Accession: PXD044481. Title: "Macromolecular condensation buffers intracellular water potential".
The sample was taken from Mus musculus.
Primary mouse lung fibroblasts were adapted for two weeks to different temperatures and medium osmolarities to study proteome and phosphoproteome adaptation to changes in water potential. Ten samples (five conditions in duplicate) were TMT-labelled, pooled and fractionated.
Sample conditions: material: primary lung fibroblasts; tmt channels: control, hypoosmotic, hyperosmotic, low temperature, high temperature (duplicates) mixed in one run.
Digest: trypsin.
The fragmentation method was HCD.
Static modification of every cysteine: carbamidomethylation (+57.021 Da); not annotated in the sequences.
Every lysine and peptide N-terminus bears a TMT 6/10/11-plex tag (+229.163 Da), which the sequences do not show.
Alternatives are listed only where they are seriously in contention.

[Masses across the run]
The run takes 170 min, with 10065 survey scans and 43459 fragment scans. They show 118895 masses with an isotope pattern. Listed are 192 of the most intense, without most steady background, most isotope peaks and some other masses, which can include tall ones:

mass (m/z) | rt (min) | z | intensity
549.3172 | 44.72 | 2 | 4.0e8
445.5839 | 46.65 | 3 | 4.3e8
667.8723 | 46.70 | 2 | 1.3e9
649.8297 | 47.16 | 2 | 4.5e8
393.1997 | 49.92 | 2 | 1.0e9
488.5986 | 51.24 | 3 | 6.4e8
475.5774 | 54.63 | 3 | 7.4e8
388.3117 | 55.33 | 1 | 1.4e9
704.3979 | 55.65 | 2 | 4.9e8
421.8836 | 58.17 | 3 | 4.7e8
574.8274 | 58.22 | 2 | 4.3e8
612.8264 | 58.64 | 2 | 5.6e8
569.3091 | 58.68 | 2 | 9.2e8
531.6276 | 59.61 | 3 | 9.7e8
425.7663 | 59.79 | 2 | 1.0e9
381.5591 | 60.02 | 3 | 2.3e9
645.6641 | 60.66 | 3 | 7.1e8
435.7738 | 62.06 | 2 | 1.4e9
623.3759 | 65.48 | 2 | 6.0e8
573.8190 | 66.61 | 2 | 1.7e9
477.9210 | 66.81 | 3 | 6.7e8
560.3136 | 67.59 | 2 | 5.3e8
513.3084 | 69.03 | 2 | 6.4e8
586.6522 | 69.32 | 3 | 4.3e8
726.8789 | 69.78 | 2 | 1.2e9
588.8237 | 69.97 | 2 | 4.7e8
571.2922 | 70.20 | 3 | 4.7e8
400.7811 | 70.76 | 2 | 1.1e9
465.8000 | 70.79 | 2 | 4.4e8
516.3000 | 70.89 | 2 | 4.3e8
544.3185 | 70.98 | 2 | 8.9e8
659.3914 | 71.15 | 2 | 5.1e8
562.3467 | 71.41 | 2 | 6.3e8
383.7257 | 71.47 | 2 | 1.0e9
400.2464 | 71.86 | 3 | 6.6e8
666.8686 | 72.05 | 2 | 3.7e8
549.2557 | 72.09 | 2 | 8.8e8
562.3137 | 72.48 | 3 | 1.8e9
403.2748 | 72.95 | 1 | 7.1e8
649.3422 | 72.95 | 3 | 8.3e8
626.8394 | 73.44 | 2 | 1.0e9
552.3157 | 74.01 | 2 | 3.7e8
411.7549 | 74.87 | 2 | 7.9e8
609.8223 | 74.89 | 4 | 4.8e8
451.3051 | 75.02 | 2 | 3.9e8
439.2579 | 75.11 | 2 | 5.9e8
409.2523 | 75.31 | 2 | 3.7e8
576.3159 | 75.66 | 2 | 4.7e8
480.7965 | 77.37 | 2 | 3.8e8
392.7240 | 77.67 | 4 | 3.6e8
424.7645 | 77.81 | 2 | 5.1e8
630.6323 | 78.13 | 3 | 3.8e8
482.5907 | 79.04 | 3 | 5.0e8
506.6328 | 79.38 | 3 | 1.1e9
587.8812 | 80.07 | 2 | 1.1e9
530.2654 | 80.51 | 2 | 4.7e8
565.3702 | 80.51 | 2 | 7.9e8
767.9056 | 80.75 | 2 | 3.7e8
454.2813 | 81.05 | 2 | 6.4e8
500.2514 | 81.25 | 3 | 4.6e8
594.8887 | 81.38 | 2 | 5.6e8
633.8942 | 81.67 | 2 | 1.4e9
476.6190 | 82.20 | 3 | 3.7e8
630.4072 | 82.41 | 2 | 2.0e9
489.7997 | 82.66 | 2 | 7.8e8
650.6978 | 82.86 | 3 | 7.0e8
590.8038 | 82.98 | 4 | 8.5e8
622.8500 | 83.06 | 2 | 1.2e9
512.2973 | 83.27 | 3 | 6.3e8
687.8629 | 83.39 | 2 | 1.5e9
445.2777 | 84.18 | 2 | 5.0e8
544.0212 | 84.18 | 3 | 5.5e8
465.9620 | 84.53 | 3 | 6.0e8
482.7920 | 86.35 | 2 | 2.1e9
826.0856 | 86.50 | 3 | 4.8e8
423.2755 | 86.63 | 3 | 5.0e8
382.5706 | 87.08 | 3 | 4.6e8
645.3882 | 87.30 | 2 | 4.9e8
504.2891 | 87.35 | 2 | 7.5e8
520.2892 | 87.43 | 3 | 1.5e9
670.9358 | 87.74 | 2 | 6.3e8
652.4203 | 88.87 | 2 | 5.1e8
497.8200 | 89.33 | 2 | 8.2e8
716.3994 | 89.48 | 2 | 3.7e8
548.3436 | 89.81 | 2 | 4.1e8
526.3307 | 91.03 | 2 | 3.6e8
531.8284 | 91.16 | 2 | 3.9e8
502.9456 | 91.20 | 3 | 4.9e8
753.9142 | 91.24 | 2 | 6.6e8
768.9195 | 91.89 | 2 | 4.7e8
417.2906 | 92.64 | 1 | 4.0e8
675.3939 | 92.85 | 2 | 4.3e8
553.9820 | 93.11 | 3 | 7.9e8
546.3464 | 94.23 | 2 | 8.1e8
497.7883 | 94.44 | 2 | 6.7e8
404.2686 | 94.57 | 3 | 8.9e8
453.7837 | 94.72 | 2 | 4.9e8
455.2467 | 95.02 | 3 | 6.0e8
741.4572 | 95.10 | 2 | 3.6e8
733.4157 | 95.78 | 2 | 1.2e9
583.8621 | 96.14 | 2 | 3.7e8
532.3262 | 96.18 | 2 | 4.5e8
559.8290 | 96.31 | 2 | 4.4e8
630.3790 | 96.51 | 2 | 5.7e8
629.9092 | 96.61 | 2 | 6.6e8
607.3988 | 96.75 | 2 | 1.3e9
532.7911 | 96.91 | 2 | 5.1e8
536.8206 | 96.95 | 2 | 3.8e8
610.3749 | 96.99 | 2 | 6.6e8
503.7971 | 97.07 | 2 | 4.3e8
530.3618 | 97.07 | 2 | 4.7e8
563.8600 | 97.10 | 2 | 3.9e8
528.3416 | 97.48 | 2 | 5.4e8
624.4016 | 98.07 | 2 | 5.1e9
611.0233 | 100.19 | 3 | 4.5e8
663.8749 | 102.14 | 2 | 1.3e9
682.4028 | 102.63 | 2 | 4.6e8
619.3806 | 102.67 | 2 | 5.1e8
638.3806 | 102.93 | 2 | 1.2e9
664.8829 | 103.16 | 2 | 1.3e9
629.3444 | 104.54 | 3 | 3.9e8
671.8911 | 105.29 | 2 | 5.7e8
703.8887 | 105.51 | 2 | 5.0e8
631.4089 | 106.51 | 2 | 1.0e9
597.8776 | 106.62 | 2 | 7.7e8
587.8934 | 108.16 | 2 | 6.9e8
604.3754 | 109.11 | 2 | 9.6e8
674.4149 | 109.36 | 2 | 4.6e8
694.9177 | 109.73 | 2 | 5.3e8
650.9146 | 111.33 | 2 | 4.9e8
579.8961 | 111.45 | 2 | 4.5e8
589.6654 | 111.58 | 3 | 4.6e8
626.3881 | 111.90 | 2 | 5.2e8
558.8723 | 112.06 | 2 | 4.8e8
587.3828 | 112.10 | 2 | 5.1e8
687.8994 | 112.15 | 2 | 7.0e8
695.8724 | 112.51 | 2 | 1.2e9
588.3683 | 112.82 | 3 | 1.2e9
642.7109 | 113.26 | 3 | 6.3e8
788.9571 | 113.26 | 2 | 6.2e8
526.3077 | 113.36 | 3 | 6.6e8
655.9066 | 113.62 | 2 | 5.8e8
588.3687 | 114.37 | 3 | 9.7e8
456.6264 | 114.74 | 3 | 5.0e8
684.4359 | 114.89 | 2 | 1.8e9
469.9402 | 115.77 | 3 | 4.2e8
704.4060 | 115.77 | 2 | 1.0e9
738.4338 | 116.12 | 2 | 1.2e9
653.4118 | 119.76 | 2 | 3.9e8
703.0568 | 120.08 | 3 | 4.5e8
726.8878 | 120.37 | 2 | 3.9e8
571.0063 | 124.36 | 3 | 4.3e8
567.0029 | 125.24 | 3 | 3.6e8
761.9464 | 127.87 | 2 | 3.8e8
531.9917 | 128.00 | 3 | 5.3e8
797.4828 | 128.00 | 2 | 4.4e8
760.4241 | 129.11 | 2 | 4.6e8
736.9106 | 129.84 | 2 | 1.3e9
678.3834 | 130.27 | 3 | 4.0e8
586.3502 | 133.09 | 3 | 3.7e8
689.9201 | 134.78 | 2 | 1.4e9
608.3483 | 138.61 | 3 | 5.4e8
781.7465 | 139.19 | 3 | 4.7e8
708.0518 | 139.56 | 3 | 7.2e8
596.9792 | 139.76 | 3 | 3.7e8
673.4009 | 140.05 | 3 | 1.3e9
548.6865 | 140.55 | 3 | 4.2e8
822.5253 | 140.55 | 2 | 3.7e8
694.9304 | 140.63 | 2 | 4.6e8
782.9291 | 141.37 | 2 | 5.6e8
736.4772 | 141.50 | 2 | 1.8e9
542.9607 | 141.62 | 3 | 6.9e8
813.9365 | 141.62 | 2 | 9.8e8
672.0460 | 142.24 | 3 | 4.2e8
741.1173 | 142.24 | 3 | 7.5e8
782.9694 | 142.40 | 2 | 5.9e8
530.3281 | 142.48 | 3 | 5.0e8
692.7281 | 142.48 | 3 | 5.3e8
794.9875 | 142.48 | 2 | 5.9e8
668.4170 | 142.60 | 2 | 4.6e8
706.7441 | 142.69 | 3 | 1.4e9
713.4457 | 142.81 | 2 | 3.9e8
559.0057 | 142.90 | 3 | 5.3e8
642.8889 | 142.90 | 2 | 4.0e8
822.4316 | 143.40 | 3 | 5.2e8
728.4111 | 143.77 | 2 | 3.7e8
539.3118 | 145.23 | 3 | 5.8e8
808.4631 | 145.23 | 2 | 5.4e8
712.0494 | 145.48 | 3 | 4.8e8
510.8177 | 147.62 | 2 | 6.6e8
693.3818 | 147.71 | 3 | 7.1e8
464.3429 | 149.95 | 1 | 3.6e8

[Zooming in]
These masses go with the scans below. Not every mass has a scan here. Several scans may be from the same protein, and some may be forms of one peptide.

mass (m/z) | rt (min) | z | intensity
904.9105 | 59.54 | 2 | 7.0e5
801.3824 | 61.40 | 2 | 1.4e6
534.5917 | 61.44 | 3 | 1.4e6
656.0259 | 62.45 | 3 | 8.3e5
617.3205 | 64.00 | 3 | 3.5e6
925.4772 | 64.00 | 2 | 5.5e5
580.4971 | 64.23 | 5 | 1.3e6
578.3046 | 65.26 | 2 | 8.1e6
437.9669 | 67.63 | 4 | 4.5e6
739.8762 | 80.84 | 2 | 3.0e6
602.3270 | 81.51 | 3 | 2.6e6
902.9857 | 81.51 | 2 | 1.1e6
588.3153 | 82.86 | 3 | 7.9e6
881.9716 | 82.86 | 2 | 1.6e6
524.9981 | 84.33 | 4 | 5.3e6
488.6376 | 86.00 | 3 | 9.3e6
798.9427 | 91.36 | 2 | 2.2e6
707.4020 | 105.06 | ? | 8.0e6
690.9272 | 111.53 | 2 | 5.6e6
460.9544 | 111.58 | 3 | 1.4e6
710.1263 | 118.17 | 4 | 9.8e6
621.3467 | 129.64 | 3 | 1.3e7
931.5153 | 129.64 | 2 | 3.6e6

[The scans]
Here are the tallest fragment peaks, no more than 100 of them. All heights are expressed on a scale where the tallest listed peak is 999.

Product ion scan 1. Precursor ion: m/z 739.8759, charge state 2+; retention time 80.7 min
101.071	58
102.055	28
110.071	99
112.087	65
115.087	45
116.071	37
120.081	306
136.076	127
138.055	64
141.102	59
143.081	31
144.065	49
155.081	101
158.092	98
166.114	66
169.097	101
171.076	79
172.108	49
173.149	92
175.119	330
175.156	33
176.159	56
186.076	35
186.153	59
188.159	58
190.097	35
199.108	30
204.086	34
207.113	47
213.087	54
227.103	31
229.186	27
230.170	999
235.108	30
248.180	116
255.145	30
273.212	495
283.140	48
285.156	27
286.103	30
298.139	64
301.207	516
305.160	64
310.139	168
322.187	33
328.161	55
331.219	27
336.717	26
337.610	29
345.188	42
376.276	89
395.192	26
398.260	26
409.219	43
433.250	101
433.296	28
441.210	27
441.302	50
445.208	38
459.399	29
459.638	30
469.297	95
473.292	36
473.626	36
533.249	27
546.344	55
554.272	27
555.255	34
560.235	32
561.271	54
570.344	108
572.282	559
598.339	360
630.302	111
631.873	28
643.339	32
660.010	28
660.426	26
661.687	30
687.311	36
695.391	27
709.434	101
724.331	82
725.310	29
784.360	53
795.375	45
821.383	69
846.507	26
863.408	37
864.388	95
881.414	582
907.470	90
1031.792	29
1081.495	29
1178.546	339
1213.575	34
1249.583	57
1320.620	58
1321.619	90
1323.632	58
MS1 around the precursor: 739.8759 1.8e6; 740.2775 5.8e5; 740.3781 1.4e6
Fragment ions:
immonium E: 102.055
immonium R-NH3: 112.087
immonium F: 120.081
immonium Y: 136.076
int(PA-CO): 141.102
y1-NH3+: 158.092
int(PA): 169.097
y1+: 175.119
int(EP-CO): 199.108
int(SF-CO): 207.113
int(PD): 213.087
int(EP): 227.103
whole tag: 230.170
int(SF): 235.108
a1+: 273.212
int(PAE): 298.139
b1+: 301.207
y2-NH3+: 305.160
int(PPD): 310.139
y2+: 322.187
int(PAEP): 395.192
b2+: 398.260
y3+: 409.219
y7++: 441.210
a3+: 441.302
b3+: 469.297
y4-H2O+: 554.272
y4-NH3+: 555.255
int(PPDYS): 560.235
a4+: 570.344
y4+: 572.282
b4+: 598.339
y5+: 687.311
b5+: 695.391
y6+: 784.360
y7-H2O+: 863.408
y7-NH3+: 864.388
y7+: 881.414
b7+: 907.470
y9+: 1081.495
y10+: 1178.546
Rank 1: APAEPPDYSFR, 99%
Source protein: Centrosomal protein of 170 kDa protein B (Cep170b, Q80U49)

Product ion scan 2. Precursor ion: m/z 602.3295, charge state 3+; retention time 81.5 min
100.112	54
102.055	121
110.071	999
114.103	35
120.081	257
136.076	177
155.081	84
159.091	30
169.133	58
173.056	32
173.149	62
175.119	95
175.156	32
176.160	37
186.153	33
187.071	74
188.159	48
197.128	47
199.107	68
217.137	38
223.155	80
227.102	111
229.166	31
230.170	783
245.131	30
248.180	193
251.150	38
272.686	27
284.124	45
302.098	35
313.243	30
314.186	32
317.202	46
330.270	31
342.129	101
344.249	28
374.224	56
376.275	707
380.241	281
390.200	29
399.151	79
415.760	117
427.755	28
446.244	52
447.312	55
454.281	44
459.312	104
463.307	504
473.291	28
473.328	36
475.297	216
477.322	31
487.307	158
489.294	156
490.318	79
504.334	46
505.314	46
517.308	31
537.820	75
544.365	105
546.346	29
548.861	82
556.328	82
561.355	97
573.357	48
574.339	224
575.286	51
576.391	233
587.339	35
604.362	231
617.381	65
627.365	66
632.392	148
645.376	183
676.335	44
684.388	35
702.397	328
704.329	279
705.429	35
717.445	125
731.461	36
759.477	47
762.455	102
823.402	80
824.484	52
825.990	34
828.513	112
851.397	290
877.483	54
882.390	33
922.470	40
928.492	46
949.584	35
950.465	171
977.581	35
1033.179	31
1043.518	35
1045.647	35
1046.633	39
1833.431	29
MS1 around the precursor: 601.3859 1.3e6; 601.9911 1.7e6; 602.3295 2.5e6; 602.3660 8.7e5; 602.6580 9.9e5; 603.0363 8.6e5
Fragment ions:
immonium E: 102.055
y2-H2O++: 223.155
whole tag: 230.170
int(GPE): 284.124
int(EN(deam)G): 302.098
b1+: 317.202
int(PEN(deam)): 342.129
b2+: 374.224
y1+: 376.275
int(GPEN(deam)): 399.151
a3+: 459.312
y2+: 463.307
b3+: 487.307
a4+: 546.346
b4-H2O+: 556.328
b4+: 574.339
y3+: 576.391
a5+: 617.381
b5-H2O+: 627.365
b5+: 645.376
b6-H2O+: 684.388
b6+: 702.397
y4+: 705.429
y5+: 762.455
y6+: 877.483
b8+: 928.492
b9+: 1043.518
Rank 1: SGLSAGPEN(deam)GELSK, 99%
Source protein: Signal recognition particle receptor subunit alpha (Srpra, Q9DBG7)

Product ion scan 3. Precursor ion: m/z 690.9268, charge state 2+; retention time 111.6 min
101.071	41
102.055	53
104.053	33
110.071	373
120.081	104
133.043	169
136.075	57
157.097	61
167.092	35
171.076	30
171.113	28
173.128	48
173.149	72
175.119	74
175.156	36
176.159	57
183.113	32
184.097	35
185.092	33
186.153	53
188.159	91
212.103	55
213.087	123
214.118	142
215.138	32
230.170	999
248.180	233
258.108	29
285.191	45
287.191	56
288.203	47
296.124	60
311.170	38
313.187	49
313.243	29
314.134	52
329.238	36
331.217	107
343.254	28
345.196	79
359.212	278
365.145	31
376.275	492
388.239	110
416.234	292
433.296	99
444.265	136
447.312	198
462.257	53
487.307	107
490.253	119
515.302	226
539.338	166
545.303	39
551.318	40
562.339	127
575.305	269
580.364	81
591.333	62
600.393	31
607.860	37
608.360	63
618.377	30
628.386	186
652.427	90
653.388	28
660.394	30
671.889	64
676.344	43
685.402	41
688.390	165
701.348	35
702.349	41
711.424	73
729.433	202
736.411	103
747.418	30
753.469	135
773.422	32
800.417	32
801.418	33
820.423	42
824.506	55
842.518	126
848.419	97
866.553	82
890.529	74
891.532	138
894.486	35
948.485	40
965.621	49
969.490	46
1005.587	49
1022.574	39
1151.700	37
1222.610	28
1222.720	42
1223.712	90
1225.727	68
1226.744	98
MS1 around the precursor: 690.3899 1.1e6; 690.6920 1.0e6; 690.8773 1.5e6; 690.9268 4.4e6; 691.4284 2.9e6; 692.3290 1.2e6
Fragment ions:
immonium E: 102.055
immonium Y: 136.075
whole tag: 230.170
b1+: 287.191
y1+: 376.275
a2+: 388.239
b2+: 416.234
a3+: 487.307
b3+: 515.302
y2+: 539.338
a4+: 600.393
b4+: 628.386
y3+: 652.427
b5-H2O+: 711.424
b5+: 729.433
y4+: 753.469
b6-H2O+: 824.506
b6+: 842.518
y5+: 866.553
y6+: 965.621
b7+: 1005.587
Rank 1: GEVLTLYK, 99%
Source protein: Electron transfer flavoprotein regulatory factor 1 (Etfrf1, Q91V16)
Probable second peptide in the scan: EMPNVFGK, 2+, precursor 690.39. Ions: y2+ 433.296, b2+ 490.253, y3+ 580.364, b4+ 701.348, b5+ 800.417, y6+ 890.529

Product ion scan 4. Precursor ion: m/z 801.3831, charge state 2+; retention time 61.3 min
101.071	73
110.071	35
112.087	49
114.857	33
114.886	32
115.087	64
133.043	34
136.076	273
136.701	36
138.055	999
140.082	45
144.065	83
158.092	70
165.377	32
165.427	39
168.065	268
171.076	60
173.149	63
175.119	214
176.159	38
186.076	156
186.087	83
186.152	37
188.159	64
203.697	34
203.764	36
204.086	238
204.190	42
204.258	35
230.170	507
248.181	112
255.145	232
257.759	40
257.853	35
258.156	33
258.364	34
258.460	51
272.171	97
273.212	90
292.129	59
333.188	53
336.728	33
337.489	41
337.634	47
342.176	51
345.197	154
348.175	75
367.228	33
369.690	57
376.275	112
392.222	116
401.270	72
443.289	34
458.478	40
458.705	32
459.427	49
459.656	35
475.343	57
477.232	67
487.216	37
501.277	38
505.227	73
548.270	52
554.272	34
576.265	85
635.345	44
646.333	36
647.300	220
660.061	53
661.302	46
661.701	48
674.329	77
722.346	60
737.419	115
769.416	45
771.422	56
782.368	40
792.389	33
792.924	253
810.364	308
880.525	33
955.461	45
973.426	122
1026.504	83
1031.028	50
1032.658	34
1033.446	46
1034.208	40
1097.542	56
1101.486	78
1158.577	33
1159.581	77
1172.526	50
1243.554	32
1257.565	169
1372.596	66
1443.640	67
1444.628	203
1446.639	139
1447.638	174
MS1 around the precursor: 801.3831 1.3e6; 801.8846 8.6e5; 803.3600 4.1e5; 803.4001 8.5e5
Fragment ions:
immonium Q: 101.071
immonium R-NH3: 112.087
immonium C(cam): 133.043
immonium Y: 136.076
y1-NH3+: 158.092
y1+: 175.119
whole tag: 230.170
y2-NH3+: 255.145
y2+: 272.171
y3-NH3+: 342.176
b1+: 345.197
a2+: 477.232
b2-H2O+: 487.216
y5+: 501.277
b2+: 505.227
a3+: 548.270
b3+: 576.265
b4+: 647.300
a5+: 782.368
b5+: 810.364
y8+: 955.461
b6+: 973.426
y9+: 1026.504
y10+: 1097.542
b7+: 1101.486
b8+: 1172.526
b9+: 1243.554
y11+: 1257.565
Rank 1: DCAAYYQAASPR, 99%
Source protein: Protein ABHD1 (Abhd1, Q9QZC8)

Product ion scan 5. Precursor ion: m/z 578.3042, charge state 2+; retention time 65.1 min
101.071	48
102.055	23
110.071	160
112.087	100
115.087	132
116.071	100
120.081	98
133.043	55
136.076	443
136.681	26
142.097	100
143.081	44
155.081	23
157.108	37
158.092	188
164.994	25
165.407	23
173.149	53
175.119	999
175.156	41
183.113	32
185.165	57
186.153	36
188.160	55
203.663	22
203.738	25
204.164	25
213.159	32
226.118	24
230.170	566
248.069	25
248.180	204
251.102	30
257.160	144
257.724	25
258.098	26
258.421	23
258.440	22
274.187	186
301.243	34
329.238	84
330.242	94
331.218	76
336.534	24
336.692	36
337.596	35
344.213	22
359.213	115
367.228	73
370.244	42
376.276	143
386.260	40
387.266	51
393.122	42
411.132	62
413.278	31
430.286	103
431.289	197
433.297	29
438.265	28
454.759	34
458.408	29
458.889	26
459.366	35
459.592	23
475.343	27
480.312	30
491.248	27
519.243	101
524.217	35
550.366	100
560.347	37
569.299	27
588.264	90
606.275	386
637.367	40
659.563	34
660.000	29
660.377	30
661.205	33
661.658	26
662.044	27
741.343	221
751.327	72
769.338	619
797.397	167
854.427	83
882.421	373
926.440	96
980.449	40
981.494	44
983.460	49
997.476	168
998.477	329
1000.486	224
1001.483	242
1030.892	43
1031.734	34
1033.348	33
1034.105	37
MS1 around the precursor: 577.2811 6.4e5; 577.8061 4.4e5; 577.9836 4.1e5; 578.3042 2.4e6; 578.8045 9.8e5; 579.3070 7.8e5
Fragment ions:
immonium E: 102.055
immonium R-NH3: 112.087
immonium C(cam): 133.043
immonium Y: 136.076
y1-H2O+: 157.108
y1-NH3+: 158.092
y1+: 175.119
int(LV-CO): 185.165
int(LV): 213.159
whole tag: 230.170
int(CS): 248.069
int(SY): 251.102
y2-NH3+: 257.160
y2+: 274.187
a1+: 331.218
b1+: 359.213
y3-NH3+: 370.244
int(CSY-H2O): 393.122
int(CSY): 411.132
a2+: 491.248
b2+: 519.243
int(CSYL): 524.217
prec-H2O++: 569.299
b3-H2O+: 588.264
b3+: 606.275
y5+: 637.367
a4+: 741.343
b4-H2O+: 751.327
b4+: 769.338
y6+: 797.397
a5+: 854.427
b5+: 882.421
b6+: 981.494
Rank 1: ECSYLVR, 98%
Source protein: SH2 domain-containing adapter protein B (Shb, Q6PD21)

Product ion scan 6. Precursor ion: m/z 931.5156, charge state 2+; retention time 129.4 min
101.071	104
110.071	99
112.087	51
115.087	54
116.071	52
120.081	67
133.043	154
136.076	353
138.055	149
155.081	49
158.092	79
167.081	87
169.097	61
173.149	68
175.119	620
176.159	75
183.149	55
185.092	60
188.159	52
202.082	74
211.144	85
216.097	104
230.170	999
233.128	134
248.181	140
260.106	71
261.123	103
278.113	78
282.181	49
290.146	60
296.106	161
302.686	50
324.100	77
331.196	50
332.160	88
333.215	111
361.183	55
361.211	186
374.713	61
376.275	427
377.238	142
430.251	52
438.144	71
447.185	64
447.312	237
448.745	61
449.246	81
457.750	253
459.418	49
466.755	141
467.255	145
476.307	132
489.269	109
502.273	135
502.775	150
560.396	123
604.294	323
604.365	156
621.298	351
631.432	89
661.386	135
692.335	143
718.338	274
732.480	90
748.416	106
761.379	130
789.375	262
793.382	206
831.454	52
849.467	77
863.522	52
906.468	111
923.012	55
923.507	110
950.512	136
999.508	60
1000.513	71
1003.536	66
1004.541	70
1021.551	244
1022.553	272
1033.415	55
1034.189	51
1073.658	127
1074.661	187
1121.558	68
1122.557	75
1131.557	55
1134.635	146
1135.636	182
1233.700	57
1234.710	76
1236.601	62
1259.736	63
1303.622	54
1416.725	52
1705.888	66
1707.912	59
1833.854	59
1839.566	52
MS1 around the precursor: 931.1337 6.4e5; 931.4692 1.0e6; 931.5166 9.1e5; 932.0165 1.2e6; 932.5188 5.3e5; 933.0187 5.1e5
Fragment ions:
immonium Q: 101.071
whole tag: 230.170
int(APL): 282.181
a1+: 333.215
b1+: 361.211
y1+: 376.275
y2+: 447.312
b2+: 489.269
y3+: 560.396
b3+: 604.294
y4+: 631.432
b4+: 718.338
y5+: 732.480
a5+: 761.379
b5+: 789.375
y6+: 863.522
b7+: 999.508
b7+ isotope: 1000.513
y8+: 1073.658
Rank 1: MQDNAPLMTALAK, 99%
Source protein: Signal recognition particle receptor subunit alpha (Srpra, Q9DBG7)

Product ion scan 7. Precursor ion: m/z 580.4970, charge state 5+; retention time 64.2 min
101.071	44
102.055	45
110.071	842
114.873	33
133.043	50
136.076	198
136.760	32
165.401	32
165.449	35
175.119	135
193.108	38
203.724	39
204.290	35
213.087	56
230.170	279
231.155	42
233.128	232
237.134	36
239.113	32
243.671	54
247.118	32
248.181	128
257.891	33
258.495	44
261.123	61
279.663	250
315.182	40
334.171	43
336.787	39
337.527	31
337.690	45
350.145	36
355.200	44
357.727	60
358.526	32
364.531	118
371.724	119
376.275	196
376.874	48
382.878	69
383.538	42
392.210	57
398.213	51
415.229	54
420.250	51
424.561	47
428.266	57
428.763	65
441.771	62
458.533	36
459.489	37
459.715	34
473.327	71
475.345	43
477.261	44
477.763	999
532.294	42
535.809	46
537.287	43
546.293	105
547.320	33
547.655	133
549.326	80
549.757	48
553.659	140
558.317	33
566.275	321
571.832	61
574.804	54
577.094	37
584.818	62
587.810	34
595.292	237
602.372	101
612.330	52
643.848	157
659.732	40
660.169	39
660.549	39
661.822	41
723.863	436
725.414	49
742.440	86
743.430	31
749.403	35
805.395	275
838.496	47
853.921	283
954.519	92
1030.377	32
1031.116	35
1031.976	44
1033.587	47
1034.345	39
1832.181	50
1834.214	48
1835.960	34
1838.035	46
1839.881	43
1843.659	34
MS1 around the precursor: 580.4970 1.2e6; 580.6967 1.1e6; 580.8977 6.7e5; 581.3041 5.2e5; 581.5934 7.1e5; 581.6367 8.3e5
Fragment ions:
immonium Q: 101.071
immonium E: 102.055
immonium H: 110.071
immonium C(cam): 133.043
immonium Y: 136.076
int(PD): 213.087
whole tag: 230.170
int(PY-CO): 233.128
int(HT): 239.113
int(PY): 261.123
b3++: 279.663
b4++: 315.182
int(PDH): 350.145
b8+++: 364.531
b5++: 371.724
y1+: 376.275
b9+++: 398.213
b6++: 420.250
y5++: 428.266
b7++: 477.763
y7++: 535.809
b8-H2O++: 537.287
b8++: 546.293
b3+: 558.317
prec-NH3^5: 577.094
b9-H2O++: 587.810
y3+: 602.372
b4-NH3+: 612.330
y9++: 643.848
y10++: 723.863
b5-NH3+: 725.414
b5+: 742.440
y11++: 805.395
y5-NH3+: 838.496
y12++: 853.921
b7+: 954.519
Rank 1: RGDALPDHTPYCESSQPRPEK, 99%
Source protein: Centrosomal protein of 170 kDa protein B (Cep170b, Q80U49)

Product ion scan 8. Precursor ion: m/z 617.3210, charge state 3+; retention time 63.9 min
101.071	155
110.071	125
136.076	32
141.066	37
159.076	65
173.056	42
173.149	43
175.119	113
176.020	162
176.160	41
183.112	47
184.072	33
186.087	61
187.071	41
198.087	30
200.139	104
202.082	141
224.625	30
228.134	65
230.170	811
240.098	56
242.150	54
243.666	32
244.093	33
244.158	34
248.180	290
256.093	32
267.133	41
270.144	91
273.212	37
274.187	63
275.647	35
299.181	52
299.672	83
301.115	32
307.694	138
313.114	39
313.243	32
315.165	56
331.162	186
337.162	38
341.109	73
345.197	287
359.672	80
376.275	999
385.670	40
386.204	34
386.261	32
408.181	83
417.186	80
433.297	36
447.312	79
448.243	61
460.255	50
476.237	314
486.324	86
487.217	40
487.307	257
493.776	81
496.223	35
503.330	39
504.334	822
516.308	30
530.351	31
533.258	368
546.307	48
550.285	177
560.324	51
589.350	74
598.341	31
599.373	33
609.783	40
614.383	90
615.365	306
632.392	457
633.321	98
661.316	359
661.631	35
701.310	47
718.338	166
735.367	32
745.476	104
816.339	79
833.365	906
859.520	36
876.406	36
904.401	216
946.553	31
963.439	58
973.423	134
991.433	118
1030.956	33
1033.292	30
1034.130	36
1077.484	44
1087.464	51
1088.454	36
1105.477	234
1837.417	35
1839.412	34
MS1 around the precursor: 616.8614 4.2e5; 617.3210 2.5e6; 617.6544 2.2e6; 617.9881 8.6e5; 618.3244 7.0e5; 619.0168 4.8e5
Fragment ions:
immonium Q: 101.071
int(AS-H2O): 141.066
int(AS): 159.076
int(GD): 173.056
int(SN-H2O): 184.072
int(GQ): 186.087
int(DA): 187.071
int(NL-CO): 200.139
int(SN): 202.082
int(NL): 228.134
whole tag: 230.170
int(LQ): 242.150
int(GDA): 244.093
y2-NH3++: 244.158
int(QGD): 301.115
int(SNL): 315.165
b1+: 345.197
y1+: 376.275
int(ASNL): 386.204
a2+: 448.243
b2+: 476.237
y2-H2O+: 486.324
y2-NH3+: 487.307
y2+: 504.334
b3+: 533.258
y3-H2O+: 614.383
y3-NH3+: 615.365
y3+: 632.392
a4+: 633.321
b4+: 661.316
b5-NH3+: 701.310
b5+: 718.338
y4+: 745.476
b6-NH3+: 816.339
b6+: 833.365
y5+: 859.520
a7+: 876.406
b7+: 904.401
y6+: 946.553
a8+: 963.439
b8-H2O+: 973.423
b8+: 991.433
a9+: 1077.484
b9-H2O+: 1087.464
b9-NH3+: 1088.454
b9+: 1105.477
Rank 1: DMGQGDASNLQQK, 99%
Source protein: Large neutral amino acids transporter small subunit 1 (Slc7a5, Q9Z127)

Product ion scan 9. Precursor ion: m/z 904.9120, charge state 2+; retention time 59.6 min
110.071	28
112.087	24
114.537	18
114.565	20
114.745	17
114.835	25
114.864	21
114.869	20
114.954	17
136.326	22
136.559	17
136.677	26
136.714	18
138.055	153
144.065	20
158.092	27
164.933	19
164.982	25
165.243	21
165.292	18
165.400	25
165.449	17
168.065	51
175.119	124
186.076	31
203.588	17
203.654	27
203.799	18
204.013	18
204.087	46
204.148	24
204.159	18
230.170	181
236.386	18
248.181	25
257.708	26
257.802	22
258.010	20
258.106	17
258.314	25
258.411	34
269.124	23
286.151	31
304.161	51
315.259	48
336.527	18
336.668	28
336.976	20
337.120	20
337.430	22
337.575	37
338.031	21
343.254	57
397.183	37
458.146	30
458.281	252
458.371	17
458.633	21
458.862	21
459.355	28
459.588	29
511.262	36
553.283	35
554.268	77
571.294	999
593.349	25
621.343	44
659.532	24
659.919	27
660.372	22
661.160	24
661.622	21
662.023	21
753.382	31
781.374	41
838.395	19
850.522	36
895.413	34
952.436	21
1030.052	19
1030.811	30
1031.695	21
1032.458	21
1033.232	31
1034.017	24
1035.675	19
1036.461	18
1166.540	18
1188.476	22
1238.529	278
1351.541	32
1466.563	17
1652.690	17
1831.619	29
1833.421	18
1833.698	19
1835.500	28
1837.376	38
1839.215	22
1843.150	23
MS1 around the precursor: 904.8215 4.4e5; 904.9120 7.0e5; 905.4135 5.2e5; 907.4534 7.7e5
Fragment ions:
immonium R-NH3: 112.087
y1-NH3+: 158.092
y1+: 175.119
whole tag: 230.170
int(PGGG): 269.124
y2-NH3+: 286.151
a1+: 315.259
b1+: 343.254
int(PGGGQ): 397.183
b2+: 458.281
y6-NH3+: 554.268
y6+: 571.294
a3+: 593.349
b3+: 621.343
a4+: 753.382
b4+: 781.374
b5+: 838.395
b6+: 895.413
b7+: 952.436
y14+: 1188.476
b11+: 1238.529
y15+: 1351.541
y16+: 1466.563
Rank 1: LDYCGGGGGGDPGGGQR, 99%
Source protein: SH2 domain-containing adapter protein B (Shb, Q6PD21)

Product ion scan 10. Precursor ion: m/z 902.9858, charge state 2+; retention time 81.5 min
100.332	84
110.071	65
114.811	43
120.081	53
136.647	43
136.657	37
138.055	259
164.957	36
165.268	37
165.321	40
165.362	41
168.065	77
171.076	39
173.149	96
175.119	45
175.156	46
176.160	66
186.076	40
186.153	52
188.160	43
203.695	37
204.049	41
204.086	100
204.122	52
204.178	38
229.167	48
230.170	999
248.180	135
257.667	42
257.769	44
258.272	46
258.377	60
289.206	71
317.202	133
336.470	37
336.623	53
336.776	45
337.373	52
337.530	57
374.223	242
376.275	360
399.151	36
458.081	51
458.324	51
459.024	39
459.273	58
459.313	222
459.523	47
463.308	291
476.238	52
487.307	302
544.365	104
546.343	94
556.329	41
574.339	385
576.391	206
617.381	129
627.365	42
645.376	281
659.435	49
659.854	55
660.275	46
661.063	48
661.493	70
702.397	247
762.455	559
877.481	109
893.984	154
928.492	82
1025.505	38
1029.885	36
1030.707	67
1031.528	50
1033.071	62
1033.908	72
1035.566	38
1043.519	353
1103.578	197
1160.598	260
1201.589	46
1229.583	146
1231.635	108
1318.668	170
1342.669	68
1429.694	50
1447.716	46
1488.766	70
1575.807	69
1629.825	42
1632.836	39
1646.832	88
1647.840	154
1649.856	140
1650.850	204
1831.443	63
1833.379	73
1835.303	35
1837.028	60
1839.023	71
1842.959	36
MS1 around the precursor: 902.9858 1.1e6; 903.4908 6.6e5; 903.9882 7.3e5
The same neutral mass as scan 2, at another charge and at about the same time. Recurring here: that scan's b6+, b8+, b9+, y1+, y2+, y3+, y5+ and y6+.
Fragment ions:
whole tag: 230.170
a1+: 289.206
b1+: 317.202
b2+: 374.223
y1+: 376.275
int(GPEN(deam)): 399.151
a3+: 459.313
y2+: 463.308
b3+: 487.307
a4+: 546.343
b4-H2O+: 556.329
b4+: 574.339
y3+: 576.391
a5+: 617.381
b5-H2O+: 627.365
b5+: 645.376
b6+: 702.397
y5+: 762.455
y6+: 877.481
prec-H2O++: 893.984
b8+: 928.492
b9-H2O+: 1025.505
b9+: 1043.519
y8+: 1103.578
y9+: 1160.598
a11+: 1201.589
b11+: 1229.583
y10+: 1231.635
y11+: 1318.668
b12+: 1342.669
b13+: 1429.694
y13+: 1488.766
Rank 1: SGLSAGPEN(deam)GELSK, 99%
Source protein: Signal recognition particle receptor subunit alpha (Srpra, Q9DBG7)

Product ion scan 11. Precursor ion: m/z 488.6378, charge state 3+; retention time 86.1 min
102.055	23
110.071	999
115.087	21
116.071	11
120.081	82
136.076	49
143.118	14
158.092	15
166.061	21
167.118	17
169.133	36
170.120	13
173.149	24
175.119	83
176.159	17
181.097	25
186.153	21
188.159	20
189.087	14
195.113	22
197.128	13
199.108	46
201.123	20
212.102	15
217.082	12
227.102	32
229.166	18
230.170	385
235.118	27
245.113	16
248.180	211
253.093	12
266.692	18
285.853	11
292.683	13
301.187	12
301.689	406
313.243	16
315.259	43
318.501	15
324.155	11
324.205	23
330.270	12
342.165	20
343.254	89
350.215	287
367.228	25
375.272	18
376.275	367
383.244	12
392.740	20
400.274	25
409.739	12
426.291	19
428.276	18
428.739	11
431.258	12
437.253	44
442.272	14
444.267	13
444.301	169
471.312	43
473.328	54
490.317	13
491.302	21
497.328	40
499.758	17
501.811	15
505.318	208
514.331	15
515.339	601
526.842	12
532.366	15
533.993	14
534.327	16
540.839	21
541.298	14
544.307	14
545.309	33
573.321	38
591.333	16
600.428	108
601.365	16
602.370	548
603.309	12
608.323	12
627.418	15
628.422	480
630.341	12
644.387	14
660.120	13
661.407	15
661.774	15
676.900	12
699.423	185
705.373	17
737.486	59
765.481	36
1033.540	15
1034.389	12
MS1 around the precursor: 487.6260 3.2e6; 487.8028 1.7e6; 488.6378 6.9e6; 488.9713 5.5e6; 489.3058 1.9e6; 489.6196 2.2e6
Fragment ions:
immonium E: 102.055
immonium H: 110.071
int(PP-CO): 167.118
int(PP): 195.113
int(PE-CO): 199.108
int(PE): 227.102
whole tag: 230.170
int(HP): 235.118
y3-H2O++: 292.683
y3++: 301.689
a1+: 315.259
int(PPE): 324.155
b1+: 343.254
y4++: 350.215
y1+: 376.275
b5++: 383.244
y5-H2O++: 409.739
b2-H2O+: 426.291
b2+: 444.301
b3-H2O+: 497.328
y2+: 505.318
b3+: 515.339
a4+: 600.428
y3+: 602.370
b4+: 628.422
y4+: 699.423
a5+: 737.486
b5+: 765.481
Rank 1: LTALHPPEK, 99%
Source protein: Signal recognition particle receptor subunit alpha (Srpra, Q9DBG7)

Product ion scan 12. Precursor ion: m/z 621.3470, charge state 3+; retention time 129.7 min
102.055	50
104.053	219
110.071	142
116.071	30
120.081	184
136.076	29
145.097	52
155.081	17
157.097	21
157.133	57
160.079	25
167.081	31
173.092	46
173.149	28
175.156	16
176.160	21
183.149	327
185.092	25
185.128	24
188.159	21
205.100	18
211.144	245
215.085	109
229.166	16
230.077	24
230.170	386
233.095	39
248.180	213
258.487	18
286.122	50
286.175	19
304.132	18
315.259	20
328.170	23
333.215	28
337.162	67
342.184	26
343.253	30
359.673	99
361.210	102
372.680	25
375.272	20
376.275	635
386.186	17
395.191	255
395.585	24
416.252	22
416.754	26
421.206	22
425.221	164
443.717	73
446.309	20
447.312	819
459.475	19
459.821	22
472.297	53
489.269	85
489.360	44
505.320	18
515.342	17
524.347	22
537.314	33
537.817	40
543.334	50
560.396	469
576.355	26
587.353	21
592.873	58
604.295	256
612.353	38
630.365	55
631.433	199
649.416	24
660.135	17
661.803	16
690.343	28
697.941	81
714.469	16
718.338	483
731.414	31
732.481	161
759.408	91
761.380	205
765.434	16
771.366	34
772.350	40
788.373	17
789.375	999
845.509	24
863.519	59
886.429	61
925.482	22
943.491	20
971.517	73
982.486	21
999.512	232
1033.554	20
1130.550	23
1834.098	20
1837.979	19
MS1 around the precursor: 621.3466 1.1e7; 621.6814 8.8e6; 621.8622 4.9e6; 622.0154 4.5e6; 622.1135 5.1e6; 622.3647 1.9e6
Same neutral mass as scan 6, in a different charge state and at about the same time. Shared peaks include that scan's b5+, b7+, y1+, y2+, y3+, y4+, y5+ and y6+.
Fragment ions:
immonium M: 104.053
int(TA-CO): 145.097
int(TA-H2O): 155.081
int(AL-CO): 157.133
int(TA): 173.092
int(PL-CO): 183.149
int(AL): 185.128
int(MT-CO): 205.100
int(PL): 211.144
int(MT-H2O): 215.085
int(DN): 230.077
whole tag: 230.170
int(MT): 233.095
int(MTA-H2O): 286.122
int(TAL): 286.175
int(MTA): 304.132
a1+: 333.215
int(PLM): 342.184
b1+: 361.210
y1+: 376.275
y2+: 447.312
b2+: 489.269
y3+: 560.396
b3+: 604.295
y4+: 631.433
a4+: 690.343
y5-H2O+: 714.469
b4+: 718.338
y5+: 732.481
a5+: 761.380
b5-H2O+: 771.366
b5-NH3+: 772.350
b5+: 789.375
y6-H2O+: 845.509
y6+: 863.519
b6+: 886.429
a7+: 971.517
b7-NH3+: 982.486
b7+: 999.512
b8+: 1130.550
Rank 1: MQDNAPLMTALAK, 99%
Source protein: Signal recognition particle receptor subunit alpha (Srpra, Q9DBG7)

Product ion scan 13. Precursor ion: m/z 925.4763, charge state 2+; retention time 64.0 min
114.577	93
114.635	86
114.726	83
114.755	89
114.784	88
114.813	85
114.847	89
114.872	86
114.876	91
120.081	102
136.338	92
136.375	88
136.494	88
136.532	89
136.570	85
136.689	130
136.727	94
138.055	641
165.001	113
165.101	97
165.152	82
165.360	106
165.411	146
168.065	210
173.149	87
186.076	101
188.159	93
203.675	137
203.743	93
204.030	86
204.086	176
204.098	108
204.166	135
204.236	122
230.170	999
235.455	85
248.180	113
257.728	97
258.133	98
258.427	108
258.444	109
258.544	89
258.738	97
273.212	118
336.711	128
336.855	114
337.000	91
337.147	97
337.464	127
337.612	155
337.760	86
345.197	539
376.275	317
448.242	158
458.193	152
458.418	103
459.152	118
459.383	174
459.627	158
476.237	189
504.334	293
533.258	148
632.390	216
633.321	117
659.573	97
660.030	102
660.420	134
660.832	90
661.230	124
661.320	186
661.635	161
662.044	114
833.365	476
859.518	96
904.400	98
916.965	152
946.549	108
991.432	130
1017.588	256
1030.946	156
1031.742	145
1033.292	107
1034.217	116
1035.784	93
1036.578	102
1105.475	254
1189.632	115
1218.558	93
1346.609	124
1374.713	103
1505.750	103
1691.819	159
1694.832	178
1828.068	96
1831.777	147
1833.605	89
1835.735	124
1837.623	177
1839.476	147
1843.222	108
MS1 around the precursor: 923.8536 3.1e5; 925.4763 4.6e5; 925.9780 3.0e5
Same neutral mass as scan 8, in a different charge state and at about the same time. Recurring here: that scan's b7+, b8+, b9+, y1+, y2+, y3+, y5+ and y6+.
Fragment ions:
whole tag: 230.170
b1+: 345.197
y1+: 376.275
a2+: 448.242
b2+: 476.237
y2+: 504.334
b3+: 533.258
y3+: 632.390
a4+: 633.321
b4+: 661.320
b6+: 833.365
y5+: 859.518
b7+: 904.400
prec-NH3++: 916.965
y6+: 946.549
b8+: 991.432
y7+: 1017.588
b9+: 1105.475
y9+: 1189.632
b10+: 1218.558
b11+: 1346.609
y11+: 1374.713
y12+: 1505.750
Rank 1: DMGQGDASNLQQK, 99%
Source protein: Large neutral amino acids transporter small subunit 1 (Slc7a5, Q9Z127)

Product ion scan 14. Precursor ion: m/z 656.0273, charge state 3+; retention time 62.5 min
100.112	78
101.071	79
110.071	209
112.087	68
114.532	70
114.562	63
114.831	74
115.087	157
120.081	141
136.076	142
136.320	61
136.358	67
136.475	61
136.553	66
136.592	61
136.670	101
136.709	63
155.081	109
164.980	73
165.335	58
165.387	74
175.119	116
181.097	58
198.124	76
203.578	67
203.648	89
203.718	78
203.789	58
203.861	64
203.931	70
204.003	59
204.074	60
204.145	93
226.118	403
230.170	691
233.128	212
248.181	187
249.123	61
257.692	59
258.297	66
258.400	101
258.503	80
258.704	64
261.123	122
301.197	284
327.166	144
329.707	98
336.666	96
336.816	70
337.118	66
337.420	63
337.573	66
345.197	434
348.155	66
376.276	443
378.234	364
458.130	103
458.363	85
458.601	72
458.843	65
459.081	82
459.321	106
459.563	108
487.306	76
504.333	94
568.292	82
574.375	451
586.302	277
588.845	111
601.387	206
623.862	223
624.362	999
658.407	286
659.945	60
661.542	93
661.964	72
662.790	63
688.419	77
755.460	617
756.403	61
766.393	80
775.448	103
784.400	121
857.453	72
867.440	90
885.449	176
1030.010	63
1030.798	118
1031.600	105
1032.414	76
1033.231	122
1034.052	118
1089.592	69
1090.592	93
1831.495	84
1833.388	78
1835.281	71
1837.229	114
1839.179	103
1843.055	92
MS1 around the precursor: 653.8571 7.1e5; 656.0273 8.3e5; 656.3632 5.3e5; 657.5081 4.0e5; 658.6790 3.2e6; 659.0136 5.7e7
Fragment ions:
immonium Q: 101.071
whole tag: 230.170
y3++: 301.197
int(TPQ): 327.166
y4++: 329.707
b1+: 345.197
y1+: 376.276
y5++: 378.234
y2-NH3+: 487.306
y2+: 504.333
b4-H2O+: 568.292
b4+: 586.302
y3+: 601.387
y4+: 658.407
y5+: 755.460
a6+: 756.403
b6-H2O+: 766.393
b6+: 784.400
a7+: 857.453
b7-H2O+: 867.440
b7+: 885.449
Rank 1: N(deam)GPSPTTPQTPGPQK, 99%
Source protein: Centrosomal protein of 170 kDa protein B (Cep170b, Q80U49)

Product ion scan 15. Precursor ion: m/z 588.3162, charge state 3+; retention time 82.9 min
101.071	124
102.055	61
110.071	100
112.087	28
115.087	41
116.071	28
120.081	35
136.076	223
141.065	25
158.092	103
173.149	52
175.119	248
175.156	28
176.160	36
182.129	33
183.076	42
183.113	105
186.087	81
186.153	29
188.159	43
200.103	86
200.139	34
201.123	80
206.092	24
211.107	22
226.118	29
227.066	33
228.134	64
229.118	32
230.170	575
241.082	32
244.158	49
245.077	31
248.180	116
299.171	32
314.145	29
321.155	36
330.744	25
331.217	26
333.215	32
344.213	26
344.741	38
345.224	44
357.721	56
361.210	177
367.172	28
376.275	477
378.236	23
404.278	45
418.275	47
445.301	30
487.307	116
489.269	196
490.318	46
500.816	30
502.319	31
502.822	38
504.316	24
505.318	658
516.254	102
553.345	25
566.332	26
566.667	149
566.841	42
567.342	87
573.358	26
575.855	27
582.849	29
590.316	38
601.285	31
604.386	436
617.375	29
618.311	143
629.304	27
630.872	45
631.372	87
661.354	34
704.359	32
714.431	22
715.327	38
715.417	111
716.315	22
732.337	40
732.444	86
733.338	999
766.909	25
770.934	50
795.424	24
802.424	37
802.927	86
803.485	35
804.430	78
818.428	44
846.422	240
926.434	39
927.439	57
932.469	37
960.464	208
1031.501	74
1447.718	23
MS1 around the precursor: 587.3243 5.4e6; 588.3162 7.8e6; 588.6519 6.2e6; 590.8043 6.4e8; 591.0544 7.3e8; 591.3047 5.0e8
Fragment ions:
immonium Q: 101.071
immonium E: 102.055
int(NA-CO): 158.092
int(NA): 186.087
int(AQ): 200.103
int(LN-CO): 200.139
int(DL-CO): 201.123
int(ED-H2O): 227.066
int(LN): 228.134
int(DL): 229.118
whole tag: 230.170
y2-H2O++: 244.158
int(ED): 245.077
int(LNA): 299.171
int(NAQ): 314.145
a1+: 333.215
y4-H2O++: 357.721
b1+: 361.210
y1+: 376.275
y2-H2O+: 487.307
b2+: 489.269
y2+: 505.318
a3+: 590.316
b3-NH3+: 601.285
y3+: 604.386
b3+: 618.311
y4-H2O+: 714.431
b4-H2O+: 715.327
y4-NH3+: 715.417
b4-NH3+: 716.315
y4+: 732.444
b4+: 733.338
y5+: 803.485
a5+: 818.428
b5+: 846.422
a6+: 932.469
b6+: 960.464
b7+: 1031.501
Rank 1: MQEDLNAQVEK, 99%
Source protein: Selenoprotein S (Selenos, Q9BCZ4)

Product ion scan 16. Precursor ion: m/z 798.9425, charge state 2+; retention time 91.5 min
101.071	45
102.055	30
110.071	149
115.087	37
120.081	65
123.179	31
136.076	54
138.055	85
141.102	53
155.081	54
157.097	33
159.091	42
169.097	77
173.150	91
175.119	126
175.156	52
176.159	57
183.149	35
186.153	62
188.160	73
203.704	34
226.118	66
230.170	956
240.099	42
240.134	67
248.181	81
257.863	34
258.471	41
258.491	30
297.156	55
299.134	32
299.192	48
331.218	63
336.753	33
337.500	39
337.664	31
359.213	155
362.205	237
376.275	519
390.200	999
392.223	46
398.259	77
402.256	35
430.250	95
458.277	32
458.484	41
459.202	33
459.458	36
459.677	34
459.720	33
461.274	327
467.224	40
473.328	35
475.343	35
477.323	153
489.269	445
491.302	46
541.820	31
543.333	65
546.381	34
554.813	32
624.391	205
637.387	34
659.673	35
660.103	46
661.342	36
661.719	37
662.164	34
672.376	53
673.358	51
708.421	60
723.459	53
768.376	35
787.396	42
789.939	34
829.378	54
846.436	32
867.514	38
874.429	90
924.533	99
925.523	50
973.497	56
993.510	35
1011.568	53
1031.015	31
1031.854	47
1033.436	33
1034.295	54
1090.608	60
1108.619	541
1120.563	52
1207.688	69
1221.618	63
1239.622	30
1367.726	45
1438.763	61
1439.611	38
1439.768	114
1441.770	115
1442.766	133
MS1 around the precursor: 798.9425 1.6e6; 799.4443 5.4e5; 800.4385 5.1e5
Fragment ions:
immonium F: 120.081
whole tag: 230.170
int(PSGG): 299.134
a1+: 362.205
y1+: 376.275
b1+: 390.200
a2+: 461.274
y2+: 477.323
b2+: 489.269
y9++: 554.813
y3+: 624.391
b4+: 673.358
y4+: 723.459
b6+: 787.396
prec-H2O++: 789.939
a7+: 846.436
y6+: 867.514
b7+: 874.429
y7+: 924.533
b8+: 973.497
y8+: 1011.568
y9-H2O+: 1090.608
y9+: 1108.619
b9+: 1120.563
y10+: 1207.688
b10+: 1221.618
Rank 1: CVPSGGSVFTK, 99%
Source protein: Cilia- and flagella-associated protein 298 (Cfap298, Q8BL95)

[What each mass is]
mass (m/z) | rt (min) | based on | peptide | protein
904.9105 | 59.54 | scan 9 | LDYCGGGGGGDPGGGQR | Shb
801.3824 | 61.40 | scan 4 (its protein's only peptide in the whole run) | DCAAYYQAASPR | Abhd1 (rests on one peptide)
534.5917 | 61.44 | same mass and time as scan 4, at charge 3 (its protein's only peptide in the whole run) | DCAAYYQAASPR | Abhd1 (rests on one peptide)
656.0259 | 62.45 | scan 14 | N(deam)GPSPTTPQTPGPQK | Cep170b
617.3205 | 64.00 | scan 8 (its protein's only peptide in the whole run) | DMGQGDASNLQQK | Slc7a5 (rests on one peptide)
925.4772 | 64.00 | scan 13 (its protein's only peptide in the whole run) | DMGQGDASNLQQK | Slc7a5 (rests on one peptide)
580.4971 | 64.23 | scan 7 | RGDALPDHTPYCESSQPRPEK | Cep170b
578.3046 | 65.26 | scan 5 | ECSYLVR | Shb
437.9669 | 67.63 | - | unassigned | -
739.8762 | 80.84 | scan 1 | APAEPPDYSFR | Cep170b
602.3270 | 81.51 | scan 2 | SGLSAGPEN(deam)GELSK | Srpra
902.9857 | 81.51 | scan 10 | SGLSAGPEN(deam)GELSK | Srpra
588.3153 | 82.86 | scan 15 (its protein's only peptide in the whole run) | MQEDLNAQVEK | Selenos (rests on one peptide)
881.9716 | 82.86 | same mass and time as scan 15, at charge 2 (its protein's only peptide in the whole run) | MQEDLNAQVEK | Selenos (rests on one peptide)
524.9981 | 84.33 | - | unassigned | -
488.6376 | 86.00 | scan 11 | LTALHPPEK | Srpra
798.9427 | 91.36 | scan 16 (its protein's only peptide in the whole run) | CVPSGGSVFTK | Cfap298 (rests on one peptide)
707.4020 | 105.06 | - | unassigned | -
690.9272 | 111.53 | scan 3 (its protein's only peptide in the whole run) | GEVLTLYK | Etfrf1 (rests on one peptide)
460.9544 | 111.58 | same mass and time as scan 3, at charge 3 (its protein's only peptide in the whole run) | GEVLTLYK | Etfrf1 (rests on one peptide)
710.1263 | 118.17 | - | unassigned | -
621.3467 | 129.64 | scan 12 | MQDNAPLMTALAK | Srpra
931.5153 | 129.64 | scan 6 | MQDNAPLMTALAK | Srpra

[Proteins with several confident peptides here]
- Scans 1, 7 and 14: 3 peptides of Centrosomal protein of 170 kDa protein B (Cep170b, Q80U49). These scans cover residues 130-150, 210-220 and 962-976 of its 1574 residues.
- Scans 2, 6, 10, 11 and 12: 3 peptides of Signal recognition particle receptor subunit alpha (Srpra, Q9DBG7). These scans cover residues 192-205, 470-478 and 523-535 of its 636 residues.
- Scans 5 and 9: 2 peptides of SH2 domain-containing adapter protein B (Shb, Q6PD21). These scans cover residues 111-127 and 423-429 of its 503 residues.